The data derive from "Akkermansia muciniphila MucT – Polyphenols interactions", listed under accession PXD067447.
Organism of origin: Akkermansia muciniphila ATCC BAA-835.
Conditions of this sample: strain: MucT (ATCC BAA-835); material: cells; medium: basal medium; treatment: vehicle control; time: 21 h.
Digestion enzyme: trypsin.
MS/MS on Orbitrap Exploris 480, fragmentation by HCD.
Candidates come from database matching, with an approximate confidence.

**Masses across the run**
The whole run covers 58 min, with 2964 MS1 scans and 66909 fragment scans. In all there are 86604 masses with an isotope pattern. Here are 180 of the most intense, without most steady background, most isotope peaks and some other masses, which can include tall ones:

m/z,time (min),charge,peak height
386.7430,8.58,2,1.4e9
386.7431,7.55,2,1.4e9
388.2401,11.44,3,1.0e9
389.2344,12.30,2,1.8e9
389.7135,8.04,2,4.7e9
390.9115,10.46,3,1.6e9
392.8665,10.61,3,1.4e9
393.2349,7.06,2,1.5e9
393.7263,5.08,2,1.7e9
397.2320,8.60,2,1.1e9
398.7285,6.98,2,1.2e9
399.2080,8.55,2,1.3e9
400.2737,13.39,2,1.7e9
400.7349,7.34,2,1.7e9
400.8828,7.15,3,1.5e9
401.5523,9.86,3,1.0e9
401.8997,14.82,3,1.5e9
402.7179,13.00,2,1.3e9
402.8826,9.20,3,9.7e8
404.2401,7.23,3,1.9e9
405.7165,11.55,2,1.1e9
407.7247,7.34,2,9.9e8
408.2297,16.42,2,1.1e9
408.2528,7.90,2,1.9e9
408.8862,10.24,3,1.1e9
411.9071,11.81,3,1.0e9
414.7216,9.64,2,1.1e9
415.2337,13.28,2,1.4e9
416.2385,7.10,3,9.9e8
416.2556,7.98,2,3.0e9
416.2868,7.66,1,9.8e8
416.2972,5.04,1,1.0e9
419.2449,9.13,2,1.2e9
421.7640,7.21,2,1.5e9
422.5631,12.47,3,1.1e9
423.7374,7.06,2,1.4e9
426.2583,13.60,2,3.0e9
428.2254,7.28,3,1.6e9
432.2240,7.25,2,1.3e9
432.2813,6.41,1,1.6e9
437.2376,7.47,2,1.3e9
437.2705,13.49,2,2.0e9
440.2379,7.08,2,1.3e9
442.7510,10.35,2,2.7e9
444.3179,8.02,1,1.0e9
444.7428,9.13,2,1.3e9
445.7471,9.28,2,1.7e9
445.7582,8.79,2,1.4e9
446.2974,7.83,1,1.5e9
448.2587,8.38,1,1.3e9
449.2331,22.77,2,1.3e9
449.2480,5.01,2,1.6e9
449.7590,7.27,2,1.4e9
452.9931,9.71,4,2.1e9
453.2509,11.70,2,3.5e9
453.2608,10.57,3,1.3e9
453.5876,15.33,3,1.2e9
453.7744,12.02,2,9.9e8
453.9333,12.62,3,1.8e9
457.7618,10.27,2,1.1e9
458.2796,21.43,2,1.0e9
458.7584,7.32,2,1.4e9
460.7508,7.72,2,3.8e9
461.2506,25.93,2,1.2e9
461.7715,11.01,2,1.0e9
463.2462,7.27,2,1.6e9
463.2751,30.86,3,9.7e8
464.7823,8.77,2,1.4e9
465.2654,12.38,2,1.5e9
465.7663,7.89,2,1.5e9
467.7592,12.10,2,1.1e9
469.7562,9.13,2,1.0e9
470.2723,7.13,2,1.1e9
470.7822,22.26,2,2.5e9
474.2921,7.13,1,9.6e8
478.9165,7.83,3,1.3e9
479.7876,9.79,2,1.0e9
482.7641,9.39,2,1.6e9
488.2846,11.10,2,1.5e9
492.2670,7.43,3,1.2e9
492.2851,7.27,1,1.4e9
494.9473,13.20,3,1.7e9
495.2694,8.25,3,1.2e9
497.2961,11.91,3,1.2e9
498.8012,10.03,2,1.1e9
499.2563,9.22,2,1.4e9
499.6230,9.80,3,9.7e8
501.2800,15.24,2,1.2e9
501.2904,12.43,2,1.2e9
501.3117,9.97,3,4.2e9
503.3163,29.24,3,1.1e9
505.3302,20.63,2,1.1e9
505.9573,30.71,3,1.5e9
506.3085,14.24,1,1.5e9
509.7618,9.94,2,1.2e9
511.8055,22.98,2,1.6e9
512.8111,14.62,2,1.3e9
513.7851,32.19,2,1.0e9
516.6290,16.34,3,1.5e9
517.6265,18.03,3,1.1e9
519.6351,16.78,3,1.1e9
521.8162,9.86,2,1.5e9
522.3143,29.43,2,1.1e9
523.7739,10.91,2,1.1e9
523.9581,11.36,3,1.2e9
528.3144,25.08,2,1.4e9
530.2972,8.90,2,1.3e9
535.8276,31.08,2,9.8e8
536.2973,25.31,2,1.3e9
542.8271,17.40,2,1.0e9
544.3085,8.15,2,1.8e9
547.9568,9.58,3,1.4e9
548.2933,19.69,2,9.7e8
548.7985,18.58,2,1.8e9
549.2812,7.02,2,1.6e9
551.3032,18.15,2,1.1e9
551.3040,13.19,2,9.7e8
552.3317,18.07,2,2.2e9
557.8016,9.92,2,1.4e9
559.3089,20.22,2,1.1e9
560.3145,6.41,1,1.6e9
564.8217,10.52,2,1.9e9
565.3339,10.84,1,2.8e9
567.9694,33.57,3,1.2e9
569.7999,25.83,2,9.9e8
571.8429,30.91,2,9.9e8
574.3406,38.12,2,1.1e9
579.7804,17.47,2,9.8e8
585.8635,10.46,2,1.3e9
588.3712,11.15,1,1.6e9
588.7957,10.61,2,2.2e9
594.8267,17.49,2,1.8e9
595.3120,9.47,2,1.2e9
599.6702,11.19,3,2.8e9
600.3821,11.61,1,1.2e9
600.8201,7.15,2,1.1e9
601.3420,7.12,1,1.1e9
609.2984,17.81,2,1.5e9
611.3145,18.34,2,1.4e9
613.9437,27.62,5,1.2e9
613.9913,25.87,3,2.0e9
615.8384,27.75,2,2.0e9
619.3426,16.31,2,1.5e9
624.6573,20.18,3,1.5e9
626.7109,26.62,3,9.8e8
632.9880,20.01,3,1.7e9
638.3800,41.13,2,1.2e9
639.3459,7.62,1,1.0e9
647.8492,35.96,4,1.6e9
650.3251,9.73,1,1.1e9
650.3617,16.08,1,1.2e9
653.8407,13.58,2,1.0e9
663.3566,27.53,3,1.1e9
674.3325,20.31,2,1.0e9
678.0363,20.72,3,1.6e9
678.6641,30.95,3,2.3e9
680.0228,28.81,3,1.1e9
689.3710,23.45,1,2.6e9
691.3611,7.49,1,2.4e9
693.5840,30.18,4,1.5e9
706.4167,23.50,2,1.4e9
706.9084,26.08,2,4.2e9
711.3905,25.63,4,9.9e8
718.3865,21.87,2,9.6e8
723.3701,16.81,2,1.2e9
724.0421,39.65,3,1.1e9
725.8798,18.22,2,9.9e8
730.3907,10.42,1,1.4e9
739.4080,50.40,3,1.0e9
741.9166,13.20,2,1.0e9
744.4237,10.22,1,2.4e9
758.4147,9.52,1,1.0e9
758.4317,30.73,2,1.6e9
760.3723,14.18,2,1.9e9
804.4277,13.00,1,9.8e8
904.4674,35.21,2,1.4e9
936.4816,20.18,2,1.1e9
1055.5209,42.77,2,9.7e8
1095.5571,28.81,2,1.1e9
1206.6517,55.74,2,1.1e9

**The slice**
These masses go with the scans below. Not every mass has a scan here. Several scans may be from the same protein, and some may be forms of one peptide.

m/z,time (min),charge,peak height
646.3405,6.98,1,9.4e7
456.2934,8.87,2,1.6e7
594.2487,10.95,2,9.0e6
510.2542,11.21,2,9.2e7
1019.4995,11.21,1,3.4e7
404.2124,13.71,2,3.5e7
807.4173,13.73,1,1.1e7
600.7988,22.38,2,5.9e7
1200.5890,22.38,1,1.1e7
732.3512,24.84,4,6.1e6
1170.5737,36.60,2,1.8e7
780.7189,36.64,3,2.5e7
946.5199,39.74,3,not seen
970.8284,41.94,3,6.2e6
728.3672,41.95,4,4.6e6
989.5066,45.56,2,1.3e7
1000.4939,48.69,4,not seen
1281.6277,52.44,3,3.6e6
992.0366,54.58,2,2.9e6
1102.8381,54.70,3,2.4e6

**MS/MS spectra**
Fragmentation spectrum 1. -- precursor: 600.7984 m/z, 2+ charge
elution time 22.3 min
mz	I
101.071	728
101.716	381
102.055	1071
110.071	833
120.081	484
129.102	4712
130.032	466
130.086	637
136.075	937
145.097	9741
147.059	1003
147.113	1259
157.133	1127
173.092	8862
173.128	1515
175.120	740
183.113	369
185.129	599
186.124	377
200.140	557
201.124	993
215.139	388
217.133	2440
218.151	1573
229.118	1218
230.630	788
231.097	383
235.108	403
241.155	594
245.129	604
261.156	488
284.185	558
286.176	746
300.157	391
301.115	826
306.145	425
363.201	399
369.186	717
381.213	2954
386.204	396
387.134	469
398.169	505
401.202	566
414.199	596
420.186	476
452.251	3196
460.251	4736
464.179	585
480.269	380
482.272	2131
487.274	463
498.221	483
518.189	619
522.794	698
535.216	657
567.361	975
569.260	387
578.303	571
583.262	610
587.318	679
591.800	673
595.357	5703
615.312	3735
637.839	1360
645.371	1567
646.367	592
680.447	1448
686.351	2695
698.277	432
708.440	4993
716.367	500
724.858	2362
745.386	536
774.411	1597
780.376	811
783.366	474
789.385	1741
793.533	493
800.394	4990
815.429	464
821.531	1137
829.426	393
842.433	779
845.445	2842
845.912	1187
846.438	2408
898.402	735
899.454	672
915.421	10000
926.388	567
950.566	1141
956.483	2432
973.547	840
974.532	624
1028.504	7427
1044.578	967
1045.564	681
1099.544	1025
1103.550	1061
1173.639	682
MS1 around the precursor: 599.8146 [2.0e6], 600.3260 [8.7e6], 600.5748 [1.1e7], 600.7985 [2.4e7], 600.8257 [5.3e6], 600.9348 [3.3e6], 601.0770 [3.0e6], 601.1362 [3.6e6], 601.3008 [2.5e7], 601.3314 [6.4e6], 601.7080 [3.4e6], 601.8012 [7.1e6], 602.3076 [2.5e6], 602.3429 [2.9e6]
Top hit: TALDNAYAYAK - 0.99
Protein: Glutaminase (glsA, B2UL96)
Annotated peaks: y1 at 147.113, y2 at 218.151, y3 at 381.213, y4 at 452.251, y5 at 615.312, y6 at 686.351, y7 at 800.394, y8 at 915.421, y9 at 1028.504, y10 at 1099.544, b2 at 173.092, b3 at 286.176, b4 at 401.202, y1-H2O at 129.102, y1-NH3 at 130.086, y2-H2O at 200.140, y2-NH3 at 201.124, y3-H2O at 363.201, y7-NH3 at 783.366, y8-NH3 at 898.402, b5-NH3 at 498.221, b6-NH3 at 569.260, a2 at 145.097, internal AL-CO at 157.133, internal AL at 185.129, internal LD at 229.118, internal AY at 235.108, internal ALD at 300.157, internal DNA at 301.115, internal AYA at 306.145, internal YAY at 398.169, internal ALDN at 414.199, internal NAYA at 420.186, internal DNAY at 464.179, imm. Y at 136.075

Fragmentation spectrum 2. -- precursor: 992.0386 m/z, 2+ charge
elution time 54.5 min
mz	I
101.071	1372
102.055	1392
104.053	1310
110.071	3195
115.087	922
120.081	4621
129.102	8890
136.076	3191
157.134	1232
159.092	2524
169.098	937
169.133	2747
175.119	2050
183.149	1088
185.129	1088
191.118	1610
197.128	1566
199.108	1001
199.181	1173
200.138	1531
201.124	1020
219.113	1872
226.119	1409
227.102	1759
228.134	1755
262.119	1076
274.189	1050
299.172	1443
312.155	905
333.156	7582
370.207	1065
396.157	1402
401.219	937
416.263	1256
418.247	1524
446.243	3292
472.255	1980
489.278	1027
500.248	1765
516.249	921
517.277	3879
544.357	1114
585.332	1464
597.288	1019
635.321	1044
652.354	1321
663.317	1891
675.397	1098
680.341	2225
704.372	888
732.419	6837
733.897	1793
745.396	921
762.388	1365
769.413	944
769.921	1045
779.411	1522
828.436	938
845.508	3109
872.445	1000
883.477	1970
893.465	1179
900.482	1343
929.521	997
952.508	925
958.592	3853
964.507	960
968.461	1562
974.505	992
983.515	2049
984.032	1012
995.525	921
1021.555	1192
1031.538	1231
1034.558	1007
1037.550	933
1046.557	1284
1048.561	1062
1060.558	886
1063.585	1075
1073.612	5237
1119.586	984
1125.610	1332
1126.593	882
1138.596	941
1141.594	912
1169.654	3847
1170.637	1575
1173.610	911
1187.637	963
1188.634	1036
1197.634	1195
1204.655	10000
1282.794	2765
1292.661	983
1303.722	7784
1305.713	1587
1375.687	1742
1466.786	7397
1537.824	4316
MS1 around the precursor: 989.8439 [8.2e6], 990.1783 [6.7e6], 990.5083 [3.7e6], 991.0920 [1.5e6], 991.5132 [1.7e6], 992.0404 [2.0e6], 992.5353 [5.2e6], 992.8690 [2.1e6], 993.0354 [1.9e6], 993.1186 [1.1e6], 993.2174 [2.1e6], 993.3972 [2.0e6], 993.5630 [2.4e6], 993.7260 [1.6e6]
Top hit: AFNLAYVMDLIGMKQLR - 0.90
Protein: Glutaminase (glsA, B2UL96)
Annotated peaks: y1 at 175.119, y3 at 416.263, y4 at 544.357, y5 at 675.397, y6 at 732.419, y7 at 845.508, y8 at 958.592, y9 at 1073.612, y10 at 1204.655, y11 at 1303.722, y12 at 1466.786, y12++ at 733.897, y13 at 1537.824, y13++ at 769.413, b2 at 219.113, b3 at 333.156, b4 at 446.243, b5 at 517.277, b6 at 680.341, b7 at 779.411, y10-NH3 at 1187.637, b5-NH3 at 500.248, b6-NH3 at 663.317, b7-NH3 at 762.388, a2 at 191.118, a4 at 418.247, prec-NH3++ at 983.515, internal LA-CO at 157.134, internal LA at 185.129, internal NL-CO at 200.138, internal NL at 228.134, internal FN at 262.119, internal NLA at 299.172, imm. Q at 101.071, imm. M at 104.053, imm. F at 120.081, imm. Y at 136.076, y13++ isotope at 769.921, y10-NH3 isotope at 1188.634

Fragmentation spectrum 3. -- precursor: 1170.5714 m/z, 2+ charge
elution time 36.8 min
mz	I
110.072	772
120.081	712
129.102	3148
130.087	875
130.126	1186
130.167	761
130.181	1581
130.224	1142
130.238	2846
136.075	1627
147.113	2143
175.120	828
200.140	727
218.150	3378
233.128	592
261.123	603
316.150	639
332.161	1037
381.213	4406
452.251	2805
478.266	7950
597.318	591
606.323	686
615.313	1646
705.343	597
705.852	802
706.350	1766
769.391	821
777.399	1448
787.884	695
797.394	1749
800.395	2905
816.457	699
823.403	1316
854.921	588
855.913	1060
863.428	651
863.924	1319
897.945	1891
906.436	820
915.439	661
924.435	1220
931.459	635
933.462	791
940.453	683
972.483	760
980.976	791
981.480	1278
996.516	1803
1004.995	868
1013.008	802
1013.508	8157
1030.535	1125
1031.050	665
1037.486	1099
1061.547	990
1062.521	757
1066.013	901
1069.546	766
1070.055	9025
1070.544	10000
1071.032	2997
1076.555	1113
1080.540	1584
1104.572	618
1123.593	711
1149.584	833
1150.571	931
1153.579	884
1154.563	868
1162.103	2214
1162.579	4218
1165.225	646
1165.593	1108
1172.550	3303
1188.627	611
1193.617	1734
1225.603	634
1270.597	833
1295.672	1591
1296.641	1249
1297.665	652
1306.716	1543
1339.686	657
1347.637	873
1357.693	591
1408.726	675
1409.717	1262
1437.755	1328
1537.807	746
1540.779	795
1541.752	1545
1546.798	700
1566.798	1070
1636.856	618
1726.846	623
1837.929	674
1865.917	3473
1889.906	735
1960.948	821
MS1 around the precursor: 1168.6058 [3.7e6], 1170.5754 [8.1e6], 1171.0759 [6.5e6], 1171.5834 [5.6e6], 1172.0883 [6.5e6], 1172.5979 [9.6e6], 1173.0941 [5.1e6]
Against scan 1, this peptide measures about 1139.55 Da heavier. Recurring here: that scan's y1, y2, y3, y4, y5 and y7.
Top hit: SDIPSNEQIRTALDNAYAYAK - 0.90
Protein: Glutaminase (glsA, B2UL96)
Annotated peaks: y1 at 147.113, y2 at 218.150, y3 at 381.213, y4 at 452.251, y5 at 615.313, y7 at 800.395, y18++ at 1013.008, y19++ at 1069.546, b3 at 316.150, b16++ at 863.428, y1-H2O at 129.102, y1-NH3 at 130.087, y2-H2O at 200.140, imm. Y at 136.075, b16++ isotope at 863.924
Likely co-fragmented peptide: LFESEVVEIGDQTVEIHGIAR (2+), giving y1 at 175.120, b6 at 705.343, b8 at 933.462, y12 at 1295.672, y15 at 1636.856

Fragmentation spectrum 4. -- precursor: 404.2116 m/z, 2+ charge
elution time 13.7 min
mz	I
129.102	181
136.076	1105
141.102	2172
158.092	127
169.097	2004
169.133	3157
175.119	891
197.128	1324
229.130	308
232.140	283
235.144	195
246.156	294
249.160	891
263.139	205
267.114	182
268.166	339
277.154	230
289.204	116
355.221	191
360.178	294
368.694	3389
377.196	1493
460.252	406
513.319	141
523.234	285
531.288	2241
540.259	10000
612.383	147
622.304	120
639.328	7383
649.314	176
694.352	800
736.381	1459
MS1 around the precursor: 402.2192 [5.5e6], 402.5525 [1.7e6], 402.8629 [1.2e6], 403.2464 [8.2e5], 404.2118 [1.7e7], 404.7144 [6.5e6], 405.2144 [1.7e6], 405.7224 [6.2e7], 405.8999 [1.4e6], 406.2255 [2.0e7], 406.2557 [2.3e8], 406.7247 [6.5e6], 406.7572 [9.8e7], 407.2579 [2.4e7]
Top hit: APVYMAR - 0.99
Protein: Peptidase M23 (Amuc_0391, B2UNB8)
Annotated peaks: y1 at 175.119, y2 at 246.156, y3 at 377.196, y4 at 540.259, y5 at 639.328, y6 at 736.381, y6++ at 368.694, b2 at 169.097, b3 at 268.166, y1-NH3 at 158.092, y2-NH3 at 229.130, y4-NH3 at 523.234, y5-NH3 at 622.304, y6-NH3++ at 360.178, a2 at 141.102, internal PV-CO at 169.133, internal PV at 197.128, internal VY-CO at 235.144, internal VY at 263.139, imm. Y at 136.076

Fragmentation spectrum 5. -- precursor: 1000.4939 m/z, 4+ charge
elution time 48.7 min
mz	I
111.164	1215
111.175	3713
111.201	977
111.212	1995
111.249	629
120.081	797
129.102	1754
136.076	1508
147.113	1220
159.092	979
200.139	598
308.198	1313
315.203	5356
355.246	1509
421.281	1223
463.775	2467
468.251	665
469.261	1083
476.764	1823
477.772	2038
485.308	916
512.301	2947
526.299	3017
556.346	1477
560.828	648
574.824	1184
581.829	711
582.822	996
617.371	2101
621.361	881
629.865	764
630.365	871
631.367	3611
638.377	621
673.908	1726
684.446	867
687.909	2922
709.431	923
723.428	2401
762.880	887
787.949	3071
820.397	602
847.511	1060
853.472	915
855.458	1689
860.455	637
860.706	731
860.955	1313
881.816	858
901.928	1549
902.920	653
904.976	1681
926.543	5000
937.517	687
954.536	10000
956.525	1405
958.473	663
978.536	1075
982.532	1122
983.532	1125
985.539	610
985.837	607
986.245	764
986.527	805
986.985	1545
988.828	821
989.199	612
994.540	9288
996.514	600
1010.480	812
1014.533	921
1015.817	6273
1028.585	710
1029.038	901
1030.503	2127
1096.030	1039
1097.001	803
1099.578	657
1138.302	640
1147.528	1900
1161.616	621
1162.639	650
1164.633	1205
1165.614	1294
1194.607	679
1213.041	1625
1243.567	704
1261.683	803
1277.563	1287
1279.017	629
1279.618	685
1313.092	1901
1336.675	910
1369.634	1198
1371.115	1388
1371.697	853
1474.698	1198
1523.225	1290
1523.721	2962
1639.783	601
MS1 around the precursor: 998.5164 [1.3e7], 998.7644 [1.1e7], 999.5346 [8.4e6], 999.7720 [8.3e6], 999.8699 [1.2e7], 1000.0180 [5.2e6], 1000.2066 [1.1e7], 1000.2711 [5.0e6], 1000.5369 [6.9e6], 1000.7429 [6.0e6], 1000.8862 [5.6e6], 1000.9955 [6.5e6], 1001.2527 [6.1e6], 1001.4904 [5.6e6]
Top hit: RVVKEENVPPILAEMCMSGLYDSTGDWMYKAGLPAK - 0.99
Protein: Glutaminase (glsA, B2UL96)
Annotated peaks: y1 at 147.113, y3 at 315.203, y5 at 485.308, y6 at 556.346, y7 at 684.446, y8 at 847.511, y9 at 978.536, y10 at 1164.633, y10++ at 582.822, y12 at 1336.675, y14++ at 762.880, y15 at 1639.783, y15++ at 820.397, y16++ at 901.928, y17++ at 958.473, y18++ at 986.985, y19++ at 1030.503, y20++ at 1096.030, y21++ at 1147.528, y22++ at 1213.041, y23++ at 1277.563, y24++ at 1313.092, y25++ at 1369.634, y27++ at 1474.698, y28++ at 1523.225, y28+++ at 1015.817, b3 at 355.246, b7 at 855.458, b8 at 954.536, b8++ at 477.772, b9++ at 526.299, b10++ at 574.824, b11++ at 631.367, b12++ at 687.909, b13++ at 723.428, b14++ at 787.949, b15++ at 853.472, b16++ at 904.976, y1-H2O at 129.102, y2-H2O at 200.139, b2-NH3++ at 120.081, b8-NH3 at 937.517, b8-NH3++ at 469.261, a8 at 926.543, internal PPI at 308.198, internal PPIL at 421.281, internal PPILAE at 621.361, imm. Y at 136.076, imm. W at 159.092, y28++ isotope at 1523.721

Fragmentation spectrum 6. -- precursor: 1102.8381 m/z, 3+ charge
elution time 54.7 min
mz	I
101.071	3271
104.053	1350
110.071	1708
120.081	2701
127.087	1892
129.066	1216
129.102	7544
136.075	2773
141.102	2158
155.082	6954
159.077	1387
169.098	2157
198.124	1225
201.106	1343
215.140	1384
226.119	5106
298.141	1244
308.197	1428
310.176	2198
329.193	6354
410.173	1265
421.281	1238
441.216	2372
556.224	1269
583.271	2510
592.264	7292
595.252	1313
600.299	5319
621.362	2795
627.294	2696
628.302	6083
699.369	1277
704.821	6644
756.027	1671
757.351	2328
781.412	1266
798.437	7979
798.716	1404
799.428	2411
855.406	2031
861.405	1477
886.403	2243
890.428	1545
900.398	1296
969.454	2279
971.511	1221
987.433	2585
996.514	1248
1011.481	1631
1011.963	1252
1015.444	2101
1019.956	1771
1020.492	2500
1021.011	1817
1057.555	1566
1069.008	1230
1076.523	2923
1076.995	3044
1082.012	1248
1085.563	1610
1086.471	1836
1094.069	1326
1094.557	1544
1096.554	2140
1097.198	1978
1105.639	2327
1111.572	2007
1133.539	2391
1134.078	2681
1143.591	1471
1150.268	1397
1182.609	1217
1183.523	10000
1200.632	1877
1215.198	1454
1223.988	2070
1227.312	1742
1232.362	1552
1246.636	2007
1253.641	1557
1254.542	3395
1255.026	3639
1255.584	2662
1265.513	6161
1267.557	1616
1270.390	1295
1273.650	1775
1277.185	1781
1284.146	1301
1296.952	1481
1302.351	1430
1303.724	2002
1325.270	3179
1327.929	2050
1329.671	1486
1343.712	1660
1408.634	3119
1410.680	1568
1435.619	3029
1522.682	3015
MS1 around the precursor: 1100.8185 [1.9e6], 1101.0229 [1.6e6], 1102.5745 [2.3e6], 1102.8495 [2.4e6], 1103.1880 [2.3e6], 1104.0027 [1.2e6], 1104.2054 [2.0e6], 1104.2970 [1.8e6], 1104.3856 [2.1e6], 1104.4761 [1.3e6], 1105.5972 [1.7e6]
Top hit: VVKEENVPPILAEMCMSGLYDSTGDWMYK with an M+1 precursor - 0.90
Protein: Glutaminase (glsA, B2UL96)
Annotated peaks: y2 at 310.176, y3 at 441.216, y4 at 627.294, y7 at 900.398, y8 at 987.433, y10 at 1265.513, y12 at 1435.619, y22++ at 1254.542, b6 at 699.369, b7 at 798.437, b10 at 1105.639, b19++ at 1021.011, y1-H2O at 129.102, b7-NH3 at 781.412, imm. M at 104.053, imm. Y at 136.075, y4 isotope at 628.302

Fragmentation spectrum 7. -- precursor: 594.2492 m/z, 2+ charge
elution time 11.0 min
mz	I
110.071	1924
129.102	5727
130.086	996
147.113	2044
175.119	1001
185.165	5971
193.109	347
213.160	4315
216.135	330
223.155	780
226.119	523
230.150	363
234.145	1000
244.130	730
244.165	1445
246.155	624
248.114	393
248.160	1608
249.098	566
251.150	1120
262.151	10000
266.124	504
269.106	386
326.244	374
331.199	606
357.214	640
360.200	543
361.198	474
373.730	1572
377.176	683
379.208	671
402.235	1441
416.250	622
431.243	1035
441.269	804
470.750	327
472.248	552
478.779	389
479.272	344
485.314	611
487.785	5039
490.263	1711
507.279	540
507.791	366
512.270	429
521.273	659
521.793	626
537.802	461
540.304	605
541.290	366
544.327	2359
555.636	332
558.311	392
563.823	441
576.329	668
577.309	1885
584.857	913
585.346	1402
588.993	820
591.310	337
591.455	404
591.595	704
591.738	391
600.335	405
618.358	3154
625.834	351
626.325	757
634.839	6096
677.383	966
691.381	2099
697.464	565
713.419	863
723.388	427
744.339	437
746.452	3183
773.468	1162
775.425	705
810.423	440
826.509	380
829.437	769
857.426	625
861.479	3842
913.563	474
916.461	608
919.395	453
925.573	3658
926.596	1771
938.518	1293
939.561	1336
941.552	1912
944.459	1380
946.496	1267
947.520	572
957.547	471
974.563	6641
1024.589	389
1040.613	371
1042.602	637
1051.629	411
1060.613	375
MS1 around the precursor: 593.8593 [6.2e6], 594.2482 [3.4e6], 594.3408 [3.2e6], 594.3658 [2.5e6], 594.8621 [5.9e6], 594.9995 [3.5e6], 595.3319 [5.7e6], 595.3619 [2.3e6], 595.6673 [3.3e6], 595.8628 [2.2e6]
Top hit: HMGEDWNGNK - 0.60
Protein: Peptidase M23 (Amuc_0391, B2UNB8), if the peptide is right
Annotated peaks: y1 at 147.113, y8 at 919.395, b2 at 269.106, y1-H2O at 129.102, y1-NH3 at 130.086, y2-NH3 at 244.130, imm. H at 110.071

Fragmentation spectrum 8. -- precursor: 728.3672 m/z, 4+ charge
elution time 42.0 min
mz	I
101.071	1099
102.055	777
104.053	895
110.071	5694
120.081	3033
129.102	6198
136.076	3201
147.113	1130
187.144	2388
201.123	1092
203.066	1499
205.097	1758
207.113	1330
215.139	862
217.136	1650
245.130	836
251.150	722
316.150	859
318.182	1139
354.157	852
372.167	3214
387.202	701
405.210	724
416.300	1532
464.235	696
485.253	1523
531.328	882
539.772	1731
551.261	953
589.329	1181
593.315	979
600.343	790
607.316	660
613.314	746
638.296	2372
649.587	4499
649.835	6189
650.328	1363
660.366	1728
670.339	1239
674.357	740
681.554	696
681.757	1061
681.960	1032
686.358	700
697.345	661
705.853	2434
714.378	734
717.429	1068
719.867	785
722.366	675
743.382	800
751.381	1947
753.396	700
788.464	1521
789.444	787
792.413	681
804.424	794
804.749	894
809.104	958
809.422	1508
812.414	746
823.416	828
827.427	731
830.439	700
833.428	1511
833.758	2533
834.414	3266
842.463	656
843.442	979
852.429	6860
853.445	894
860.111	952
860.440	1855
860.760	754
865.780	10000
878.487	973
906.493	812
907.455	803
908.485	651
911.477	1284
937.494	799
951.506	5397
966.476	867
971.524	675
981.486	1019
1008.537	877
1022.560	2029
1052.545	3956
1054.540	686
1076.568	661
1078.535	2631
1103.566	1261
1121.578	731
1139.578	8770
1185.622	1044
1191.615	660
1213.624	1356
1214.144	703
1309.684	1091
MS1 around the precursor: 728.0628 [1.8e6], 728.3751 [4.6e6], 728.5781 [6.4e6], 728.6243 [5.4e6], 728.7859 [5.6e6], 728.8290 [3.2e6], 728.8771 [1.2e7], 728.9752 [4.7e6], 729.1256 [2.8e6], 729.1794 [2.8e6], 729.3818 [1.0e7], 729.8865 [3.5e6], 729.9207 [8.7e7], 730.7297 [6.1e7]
Compared with scan 3, this peptide measures about 570.31 Da heavier. Shared peaks include scan 3's b3 and y1. Moved by the same mass: scan 3's y2 to 788.464 (y8 here), y4 to 1022.560 (y10 here), y5 to 1185.622 (y11 here).
Top hit: SDIPSNEQIRTALDNAYAYAKTVQGGK - 0.90
Protein: Glutaminase (glsA, B2UL96)
Annotated peaks: y1 at 147.113, y6 at 589.329, y7 at 717.429, y8 at 788.464, y10 at 1022.560, y11 at 1185.622, y11++ at 593.315, y14++ at 743.382, y22+++ at 804.424, y23+++ at 833.428, y24+++ at 865.780, y24++++ at 649.587, b2 at 203.066, b3 at 316.150, y1-H2O at 129.102, imm. Q at 101.071, imm. E at 102.055, imm. Y at 136.076, y24++++ isotope at 649.835, y23+++ isotope at 833.758
Likely co-fragmented peptide: FGISTVTISSWMK (2+), giving b2 at 205.097, b3 at 318.182, b4 at 405.210, y3 at 464.235, y4 at 551.261, y5 at 638.296, y6 at 751.381, y7 at 852.429, b9 at 906.493, y9 at 1052.545, y10 at 1139.578, y12 at 1309.684

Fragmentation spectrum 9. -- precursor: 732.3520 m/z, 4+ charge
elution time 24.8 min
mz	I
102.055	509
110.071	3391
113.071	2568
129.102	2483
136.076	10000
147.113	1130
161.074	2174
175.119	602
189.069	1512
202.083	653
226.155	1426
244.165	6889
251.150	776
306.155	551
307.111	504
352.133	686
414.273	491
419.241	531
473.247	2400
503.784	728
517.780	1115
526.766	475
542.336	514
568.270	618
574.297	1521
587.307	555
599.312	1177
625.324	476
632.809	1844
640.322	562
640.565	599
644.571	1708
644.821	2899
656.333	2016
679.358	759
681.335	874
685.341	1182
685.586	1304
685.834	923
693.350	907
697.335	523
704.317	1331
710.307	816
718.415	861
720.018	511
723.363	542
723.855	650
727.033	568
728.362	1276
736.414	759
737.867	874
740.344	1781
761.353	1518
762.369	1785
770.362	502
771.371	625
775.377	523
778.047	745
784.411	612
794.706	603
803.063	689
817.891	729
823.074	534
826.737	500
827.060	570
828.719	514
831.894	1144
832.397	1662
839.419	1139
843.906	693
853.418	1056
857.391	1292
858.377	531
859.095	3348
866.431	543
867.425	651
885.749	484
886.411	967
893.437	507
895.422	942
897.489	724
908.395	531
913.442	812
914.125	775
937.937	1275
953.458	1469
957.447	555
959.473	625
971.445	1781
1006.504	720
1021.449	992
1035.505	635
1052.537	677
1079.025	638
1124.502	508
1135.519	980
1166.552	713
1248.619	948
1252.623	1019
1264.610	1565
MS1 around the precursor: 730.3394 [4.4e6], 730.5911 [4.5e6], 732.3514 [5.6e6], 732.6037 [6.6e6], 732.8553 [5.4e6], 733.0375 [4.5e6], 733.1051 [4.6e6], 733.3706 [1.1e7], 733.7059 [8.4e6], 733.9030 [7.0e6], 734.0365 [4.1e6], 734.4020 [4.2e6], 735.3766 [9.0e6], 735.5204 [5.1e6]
Top hit: GMYPAHLHVELHYNPDVNCGHQGIPK - 0.99
Protein: Peptidase M23 (Amuc_0391, B2UNB8)
Annotated peaks: y1 at 147.113, y2 at 244.165, y4 at 414.273, y5 at 542.336, y7 at 736.414, y8 at 839.419, y9 at 953.458, y10 at 1052.537, y10++ at 526.766, y12 at 1264.610, y12++ at 632.809, y14++ at 771.371, y19++ at 1079.025, y21+++ at 803.063, y22+++ at 826.737, y23+++ at 859.095, y23++++ at 644.571, y24+++ at 913.442, y24++++ at 685.341, b2 at 189.069, b3 at 352.133, b7 at 770.362, b9 at 1006.504, b10 at 1135.519, b10++ at 568.270, b11 at 1248.619, b12++ at 693.350, b14++ at 831.894, b16++ at 937.937, b20++ at 1124.502, b23+++ at 857.391, y1-H2O at 129.102, y2-H2O at 226.155, y10-NH3 at 1035.505, y14-H2O++ at 762.369, a2 at 161.074, internal HL at 251.150, internal PAH at 306.155, internal PAHL at 419.241, imm. E at 102.055, imm. H at 110.071, imm. Y at 136.076, y23++++ isotope at 644.821, y24++++ isotope at 685.586, y24++++ 2nd isotope at 685.834, b14++ isotope at 832.397

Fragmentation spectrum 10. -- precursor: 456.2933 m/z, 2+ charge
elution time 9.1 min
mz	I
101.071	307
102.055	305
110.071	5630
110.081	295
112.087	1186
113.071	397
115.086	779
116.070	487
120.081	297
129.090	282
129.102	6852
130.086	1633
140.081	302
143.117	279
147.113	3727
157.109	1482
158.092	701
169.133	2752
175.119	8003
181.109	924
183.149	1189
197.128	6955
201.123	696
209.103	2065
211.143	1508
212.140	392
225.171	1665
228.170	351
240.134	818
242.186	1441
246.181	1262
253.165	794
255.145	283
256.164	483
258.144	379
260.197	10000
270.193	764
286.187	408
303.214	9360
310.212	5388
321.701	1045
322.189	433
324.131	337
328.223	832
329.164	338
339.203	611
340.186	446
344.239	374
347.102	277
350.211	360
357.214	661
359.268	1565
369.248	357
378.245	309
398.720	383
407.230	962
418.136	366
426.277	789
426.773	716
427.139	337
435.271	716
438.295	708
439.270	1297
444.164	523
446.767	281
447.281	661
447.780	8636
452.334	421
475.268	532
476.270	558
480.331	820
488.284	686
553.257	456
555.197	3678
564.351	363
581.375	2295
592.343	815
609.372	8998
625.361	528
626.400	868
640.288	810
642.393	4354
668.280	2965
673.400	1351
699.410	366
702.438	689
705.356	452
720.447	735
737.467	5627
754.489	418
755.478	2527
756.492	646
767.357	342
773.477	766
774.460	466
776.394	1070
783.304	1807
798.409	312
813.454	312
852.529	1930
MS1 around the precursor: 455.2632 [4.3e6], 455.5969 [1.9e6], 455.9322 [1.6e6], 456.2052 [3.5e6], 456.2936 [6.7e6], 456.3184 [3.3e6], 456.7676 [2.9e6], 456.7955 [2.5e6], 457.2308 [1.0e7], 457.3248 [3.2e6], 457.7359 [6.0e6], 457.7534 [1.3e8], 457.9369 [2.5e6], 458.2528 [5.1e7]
Top hit: RLPLEKR - 0.95
Protein: Peptidase M23 (Amuc_0391, B2UNB8)
Annotated peaks: y1 at 175.119, y2 at 303.214, y5 at 642.393, y5++ at 321.701, y6 at 755.478, y6++ at 378.245, b2 at 270.193, b4 at 480.331, b5 at 609.372, b6 at 737.467, y1-H2O at 157.109, y1-NH3 at 158.092, y2-NH3 at 286.187, y5-NH3 at 625.361, b2-NH3 at 253.165, b5-NH3 at 592.343, b6-NH3 at 720.447, a4 at 452.334, a5 at 581.375, prec-NH3++ at 447.780, internal PLE at 340.186, imm. E at 102.055, imm. R-NH3 at 112.087
Likely co-fragmented peptide: HADCQIVK (2+), giving y1 at 147.113, b2 at 209.103, y2 at 246.181, b3 at 324.131, y3 at 359.268, b4 at 427.139, b5 at 555.197, b6 at 668.280, y6 at 705.356, y7 at 776.394

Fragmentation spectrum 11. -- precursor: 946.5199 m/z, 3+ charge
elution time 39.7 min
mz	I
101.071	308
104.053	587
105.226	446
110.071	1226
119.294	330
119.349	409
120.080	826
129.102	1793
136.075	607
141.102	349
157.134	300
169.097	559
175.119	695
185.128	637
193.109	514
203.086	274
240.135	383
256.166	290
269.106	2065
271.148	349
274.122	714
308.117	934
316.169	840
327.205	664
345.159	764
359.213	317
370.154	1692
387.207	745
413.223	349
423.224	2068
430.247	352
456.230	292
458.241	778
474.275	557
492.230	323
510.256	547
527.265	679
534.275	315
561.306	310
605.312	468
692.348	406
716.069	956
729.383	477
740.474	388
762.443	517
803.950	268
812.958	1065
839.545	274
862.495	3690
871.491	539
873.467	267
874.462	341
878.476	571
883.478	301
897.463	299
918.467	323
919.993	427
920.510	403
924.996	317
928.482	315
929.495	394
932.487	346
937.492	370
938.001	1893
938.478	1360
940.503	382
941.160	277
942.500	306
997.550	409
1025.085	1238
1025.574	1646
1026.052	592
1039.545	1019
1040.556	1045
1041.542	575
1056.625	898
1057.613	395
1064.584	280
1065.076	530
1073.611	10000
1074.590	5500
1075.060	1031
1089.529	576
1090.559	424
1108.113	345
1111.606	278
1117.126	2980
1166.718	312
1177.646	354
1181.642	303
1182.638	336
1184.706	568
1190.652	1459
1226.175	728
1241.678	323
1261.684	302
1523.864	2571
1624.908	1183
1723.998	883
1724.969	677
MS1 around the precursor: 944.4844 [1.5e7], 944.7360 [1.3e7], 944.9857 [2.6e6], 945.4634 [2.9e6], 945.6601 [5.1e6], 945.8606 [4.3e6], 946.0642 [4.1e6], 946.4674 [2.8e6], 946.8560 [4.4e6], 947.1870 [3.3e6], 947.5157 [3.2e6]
Top hit: LAMAAFSPPLDPAGNTVKGQAALQSIIR - 0.90
Protein: Glutaminase (glsA, B2UL96)
Annotated peaks: y1 at 175.119, y10 at 1056.625, y11 at 1184.706, y17 at 1723.998, y17++ at 862.495, y20++ at 1025.085, y21++ at 1073.611, y22++ at 1117.126, y23++ at 1190.652, y24++ at 1226.175, y25++ at 1261.684, b2 at 185.128, b3 at 316.169, b4 at 387.207, b5 at 458.241, b6 at 605.312, b7 at 692.348, b19++ at 919.993, b23++ at 1111.606, y11-H2O at 1166.718, y21-H2O++ at 1064.584, y21-NH3++ at 1065.076, y22-H2O++ at 1108.113, y23-H2O++ at 1181.642, a2 at 157.134, a4 at 359.213, a5 at 430.247, prec-H2O+++ at 940.503, internal AAL at 256.166, internal AMA at 274.122, internal AMAA at 345.159, internal PPLD at 423.224, imm. Q at 101.071, imm. M at 104.053, imm. F at 120.080
Likely co-fragmented peptide: HMTPMEEVVVLLNKPR (2+), giving b2 at 269.106, b3 at 370.154, y6 at 740.474, y7 at 839.545, y13 at 1523.864, y14 at 1624.908

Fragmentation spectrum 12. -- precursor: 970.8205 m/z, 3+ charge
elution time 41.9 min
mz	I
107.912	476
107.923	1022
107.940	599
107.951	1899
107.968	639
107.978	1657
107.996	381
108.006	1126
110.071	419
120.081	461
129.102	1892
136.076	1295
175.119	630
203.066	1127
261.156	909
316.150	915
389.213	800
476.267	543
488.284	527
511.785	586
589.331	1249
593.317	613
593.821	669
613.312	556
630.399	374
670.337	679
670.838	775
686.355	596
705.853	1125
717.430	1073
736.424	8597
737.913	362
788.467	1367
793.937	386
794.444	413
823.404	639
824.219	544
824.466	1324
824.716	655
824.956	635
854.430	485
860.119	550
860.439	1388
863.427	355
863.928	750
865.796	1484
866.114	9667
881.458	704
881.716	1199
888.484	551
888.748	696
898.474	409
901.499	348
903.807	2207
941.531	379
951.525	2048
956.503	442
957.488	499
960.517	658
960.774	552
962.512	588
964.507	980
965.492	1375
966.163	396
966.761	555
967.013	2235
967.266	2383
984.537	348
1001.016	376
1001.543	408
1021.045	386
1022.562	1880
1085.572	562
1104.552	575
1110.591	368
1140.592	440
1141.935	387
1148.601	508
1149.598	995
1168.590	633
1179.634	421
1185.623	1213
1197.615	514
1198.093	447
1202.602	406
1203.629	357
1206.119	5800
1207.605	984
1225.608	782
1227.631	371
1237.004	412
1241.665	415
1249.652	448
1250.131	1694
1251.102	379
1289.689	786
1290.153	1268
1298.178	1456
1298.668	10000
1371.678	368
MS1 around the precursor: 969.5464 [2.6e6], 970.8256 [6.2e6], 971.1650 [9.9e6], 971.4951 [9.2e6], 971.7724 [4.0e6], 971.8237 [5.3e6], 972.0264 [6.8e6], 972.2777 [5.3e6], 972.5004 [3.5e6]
The same neutral mass as scan 8, in a different charge state and at about the same time. Recurring here: that scan's b2, b3, y6, y7, y8, y10, y11 and y11++.
Top hit: SDIPSNEQIRTALDNAYAYAKTVQGGK - 0.90
Protein: Glutaminase (glsA, B2UL96)
Annotated peaks: y3 at 261.156, y4 at 389.213, y5 at 488.284, y6 at 589.331, y7 at 717.430, y8 at 788.467, y9 at 951.525, y9++ at 476.267, y10 at 1022.562, y10++ at 511.785, y11 at 1185.623, y11++ at 593.317, y22++ at 1206.119, b2 at 203.066, b3 at 316.150, b16++ at 863.427, y1-H2O at 129.102, y11-NH3 at 1168.590, y21-NH3++ at 1140.592, y22-NH3++ at 1197.615, imm. Y at 136.076, y11++ isotope at 593.821

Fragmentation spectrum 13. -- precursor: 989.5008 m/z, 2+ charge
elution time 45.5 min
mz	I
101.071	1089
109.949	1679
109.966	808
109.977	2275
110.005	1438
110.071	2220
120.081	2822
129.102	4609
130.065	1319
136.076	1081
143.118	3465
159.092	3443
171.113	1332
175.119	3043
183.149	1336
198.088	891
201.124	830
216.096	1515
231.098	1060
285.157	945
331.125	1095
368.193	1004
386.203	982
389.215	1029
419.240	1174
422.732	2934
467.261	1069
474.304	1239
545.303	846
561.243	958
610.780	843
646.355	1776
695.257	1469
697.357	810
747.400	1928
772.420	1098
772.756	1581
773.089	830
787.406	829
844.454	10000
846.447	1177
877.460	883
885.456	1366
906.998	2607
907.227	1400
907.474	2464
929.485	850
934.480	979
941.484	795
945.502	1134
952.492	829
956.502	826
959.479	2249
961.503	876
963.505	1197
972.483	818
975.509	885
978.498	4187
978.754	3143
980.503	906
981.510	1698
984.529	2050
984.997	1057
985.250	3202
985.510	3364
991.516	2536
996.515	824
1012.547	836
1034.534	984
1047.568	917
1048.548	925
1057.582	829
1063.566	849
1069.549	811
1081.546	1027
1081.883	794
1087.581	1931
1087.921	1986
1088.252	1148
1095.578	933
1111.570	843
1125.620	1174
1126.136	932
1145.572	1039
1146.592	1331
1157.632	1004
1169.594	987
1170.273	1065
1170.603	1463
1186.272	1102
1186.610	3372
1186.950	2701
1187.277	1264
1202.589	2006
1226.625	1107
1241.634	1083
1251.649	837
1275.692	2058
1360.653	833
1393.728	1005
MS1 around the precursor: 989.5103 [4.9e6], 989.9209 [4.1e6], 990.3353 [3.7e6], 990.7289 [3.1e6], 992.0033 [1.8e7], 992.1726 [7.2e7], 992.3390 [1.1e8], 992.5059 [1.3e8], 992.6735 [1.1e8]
Top hit: no confident match

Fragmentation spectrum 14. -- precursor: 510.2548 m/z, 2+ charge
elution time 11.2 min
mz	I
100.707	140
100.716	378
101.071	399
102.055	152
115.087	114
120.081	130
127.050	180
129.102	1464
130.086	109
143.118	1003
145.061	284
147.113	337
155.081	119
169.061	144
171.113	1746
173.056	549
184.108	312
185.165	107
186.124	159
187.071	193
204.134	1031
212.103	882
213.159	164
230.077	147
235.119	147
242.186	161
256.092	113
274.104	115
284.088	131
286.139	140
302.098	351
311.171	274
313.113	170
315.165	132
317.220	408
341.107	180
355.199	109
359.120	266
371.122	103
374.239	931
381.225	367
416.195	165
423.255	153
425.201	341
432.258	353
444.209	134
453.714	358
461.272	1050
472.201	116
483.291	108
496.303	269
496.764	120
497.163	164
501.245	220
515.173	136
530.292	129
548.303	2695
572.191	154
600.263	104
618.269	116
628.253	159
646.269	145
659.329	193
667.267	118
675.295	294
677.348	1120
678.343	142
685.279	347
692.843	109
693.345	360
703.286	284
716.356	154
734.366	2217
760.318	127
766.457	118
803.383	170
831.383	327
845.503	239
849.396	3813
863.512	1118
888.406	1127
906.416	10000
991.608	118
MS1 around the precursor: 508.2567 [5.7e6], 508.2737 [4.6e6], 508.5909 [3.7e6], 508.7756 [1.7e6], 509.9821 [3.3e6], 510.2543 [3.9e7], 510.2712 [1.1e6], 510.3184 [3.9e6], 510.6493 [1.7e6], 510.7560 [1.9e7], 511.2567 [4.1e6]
Top hit: DGK[+42.0106]ESSGKAV - 0.98
Protein: Phosphatidylglycerol--prolipoprotein diacylglyceryl transferase (lgt, A0AAP8NM62)
Annotated peaks: y3 at 317.220, y4 at 374.239, y5 at 461.272, y6 at 548.303, y7 at 677.348, b2 at 173.056, b4 at 472.201, b6 at 646.269, b7 at 703.286, b8 at 831.383, b8++ at 416.195, y2-H2O at 171.113, y6-H2O at 530.292, y7-H2O at 659.329, b6-H2O at 628.253, b7-H2O at 685.279, a2 at 145.061, a3 at 315.165, a4 at 444.209, a6 at 618.269, a7 at 675.295, a8 at 803.383, prec-H2O++ at 501.245, imm. E at 102.055, imm. K(ac) at 143.118

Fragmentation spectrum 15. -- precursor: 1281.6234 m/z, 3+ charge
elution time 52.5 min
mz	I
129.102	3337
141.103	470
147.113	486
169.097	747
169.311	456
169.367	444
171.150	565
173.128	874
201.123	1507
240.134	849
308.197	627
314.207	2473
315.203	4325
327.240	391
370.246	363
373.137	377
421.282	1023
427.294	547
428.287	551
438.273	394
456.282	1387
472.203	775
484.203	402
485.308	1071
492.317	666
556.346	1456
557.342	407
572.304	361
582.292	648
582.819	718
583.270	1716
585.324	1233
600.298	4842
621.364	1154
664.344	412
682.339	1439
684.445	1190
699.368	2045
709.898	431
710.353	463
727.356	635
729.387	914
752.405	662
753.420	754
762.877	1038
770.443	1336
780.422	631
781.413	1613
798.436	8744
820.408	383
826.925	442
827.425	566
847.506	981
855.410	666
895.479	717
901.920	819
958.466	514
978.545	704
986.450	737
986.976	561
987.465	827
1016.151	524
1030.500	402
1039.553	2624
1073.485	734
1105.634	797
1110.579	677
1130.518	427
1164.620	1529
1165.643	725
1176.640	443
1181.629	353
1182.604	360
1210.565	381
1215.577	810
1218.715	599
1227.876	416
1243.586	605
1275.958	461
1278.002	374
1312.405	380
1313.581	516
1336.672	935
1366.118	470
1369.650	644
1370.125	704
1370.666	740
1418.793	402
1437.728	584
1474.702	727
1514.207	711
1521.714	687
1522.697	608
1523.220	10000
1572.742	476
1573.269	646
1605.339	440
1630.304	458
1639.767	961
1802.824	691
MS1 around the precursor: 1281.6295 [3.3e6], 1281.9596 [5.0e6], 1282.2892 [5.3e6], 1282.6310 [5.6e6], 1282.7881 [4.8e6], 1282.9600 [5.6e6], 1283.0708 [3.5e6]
Compared with scan 5, this peptide measures about 156.10 Da lighter. Shared peaks include that scan's y14++, y15, y16++, y17++, y18++, y19++, y27++ and y28++. Shifted by that mass, divided by the ion's charge: that scan's b7 to 699.368 (b6 here), b8 to 798.436 (b7 here), b14++ to 709.898 (b13++ here), b16++ to 826.925 (b15++ here).
Top hit: VVKEENVPPILAEMCMSGLYDSTGDWMYKAGLPAK - 0.99
Protein: Glutaminase (glsA, B2UL96)
Annotated peaks: y1 at 147.113, y3 at 315.203, y4 at 428.287, y5 at 485.308, y6 at 556.346, y7 at 684.445, y8 at 847.506, y9 at 978.545, y10 at 1164.620, y10++ at 582.819, y12 at 1336.672, y13 at 1437.728, y14++ at 762.877, y15 at 1639.767, y16 at 1802.824, y16++ at 901.920, y17++ at 958.466, y18++ at 986.976, y19++ at 1030.500, y27++ at 1474.702, y28++ at 1523.220, y29++ at 1572.742, y33+++ at 1215.577, b3 at 327.240, b4 at 456.282, b5 at 585.324, b6 at 699.368, b7 at 798.436, b8 at 895.479, b10 at 1105.634, b11 at 1218.715, b13 at 1418.793, b13++ at 709.898, b15++ at 826.925, y1-H2O at 129.102, y2-NH3 at 201.123, y13-H2O++ at 710.353, y28-H2O++ at 1514.207, b4-H2O at 438.273, b6-NH3 at 682.339, b7-H2O at 780.422, b7-NH3 at 781.413, a2 at 171.150, a7 at 770.443, prec-NH3+++ at 1275.958, internal PA-CO at 141.103, internal PA at 169.097, internal PPI at 308.197, internal KAGL at 370.246, internal EEN at 373.137, internal PPIL at 421.282, internal EENV at 472.203, internal PPILA at 492.317, internal PPILAE at 621.364, b15++ isotope at 827.425

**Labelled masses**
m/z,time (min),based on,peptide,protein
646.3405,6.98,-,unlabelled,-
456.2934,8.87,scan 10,RLPLEKR,Peptidase M23 (B2UNB8)
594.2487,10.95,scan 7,HMGEDWNGNK (uncertain),"Peptidase M23 (B2UNB8), if the peptide is right"
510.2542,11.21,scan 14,DGK[+42.0106]ESSGKAV,lgt
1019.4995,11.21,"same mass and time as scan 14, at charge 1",DGK[+42.0106]ESSGKAV,lgt
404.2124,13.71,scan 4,APVYMAR,Peptidase M23 (B2UNB8)
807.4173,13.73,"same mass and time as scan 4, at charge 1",APVYMAR,Peptidase M23 (B2UNB8)
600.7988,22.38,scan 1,TALDNAYAYAK,glsA
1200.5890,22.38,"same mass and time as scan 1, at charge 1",TALDNAYAYAK,glsA
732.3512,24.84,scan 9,GMYPAHLHVELHYNPDVNCGHQGIPK,Peptidase M23 (B2UNB8)
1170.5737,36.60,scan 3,SDIPSNEQIRTALDNAYAYAK,glsA
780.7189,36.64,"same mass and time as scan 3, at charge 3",SDIPSNEQIRTALDNAYAYAK,glsA
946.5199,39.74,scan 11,LAMAAFSPPLDPAGNTVKGQAALQSIIR,glsA
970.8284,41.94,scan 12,SDIPSNEQIRTALDNAYAYAKTVQGGK,glsA
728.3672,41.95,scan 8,SDIPSNEQIRTALDNAYAYAKTVQGGK,glsA
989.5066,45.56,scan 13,unlabelled,-
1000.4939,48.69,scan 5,RVVKEENVPPILAEMCMSGLYDSTGDWMYKAGLPAK,glsA
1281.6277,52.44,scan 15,VVKEENVPPILAEMCMSGLYDSTGDWMYKAGLPAK,glsA
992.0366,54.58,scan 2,AFNLAYVMDLIGMKQLR,glsA
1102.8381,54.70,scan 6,VVKEENVPPILAEMCMSGLYDSTGDWMYK with an M+1 precursor,glsA

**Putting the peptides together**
- Scans 1, 2, 3, 5, 6, 8, 11, 12 and 15: 8 peptides of Glutaminase (glsA, B2UL96). These scans cover residues 2-28, 73-89, 227-262 and 277-304 of its 313 residues.
- Scans 4, 9 and 10: 3 peptides of Peptidase M23 (Amuc_0391, B2UNB8). These scans cover residues 24-30, 159-184 and 201-207 of its 225 residues. Scan 7 may belong here too.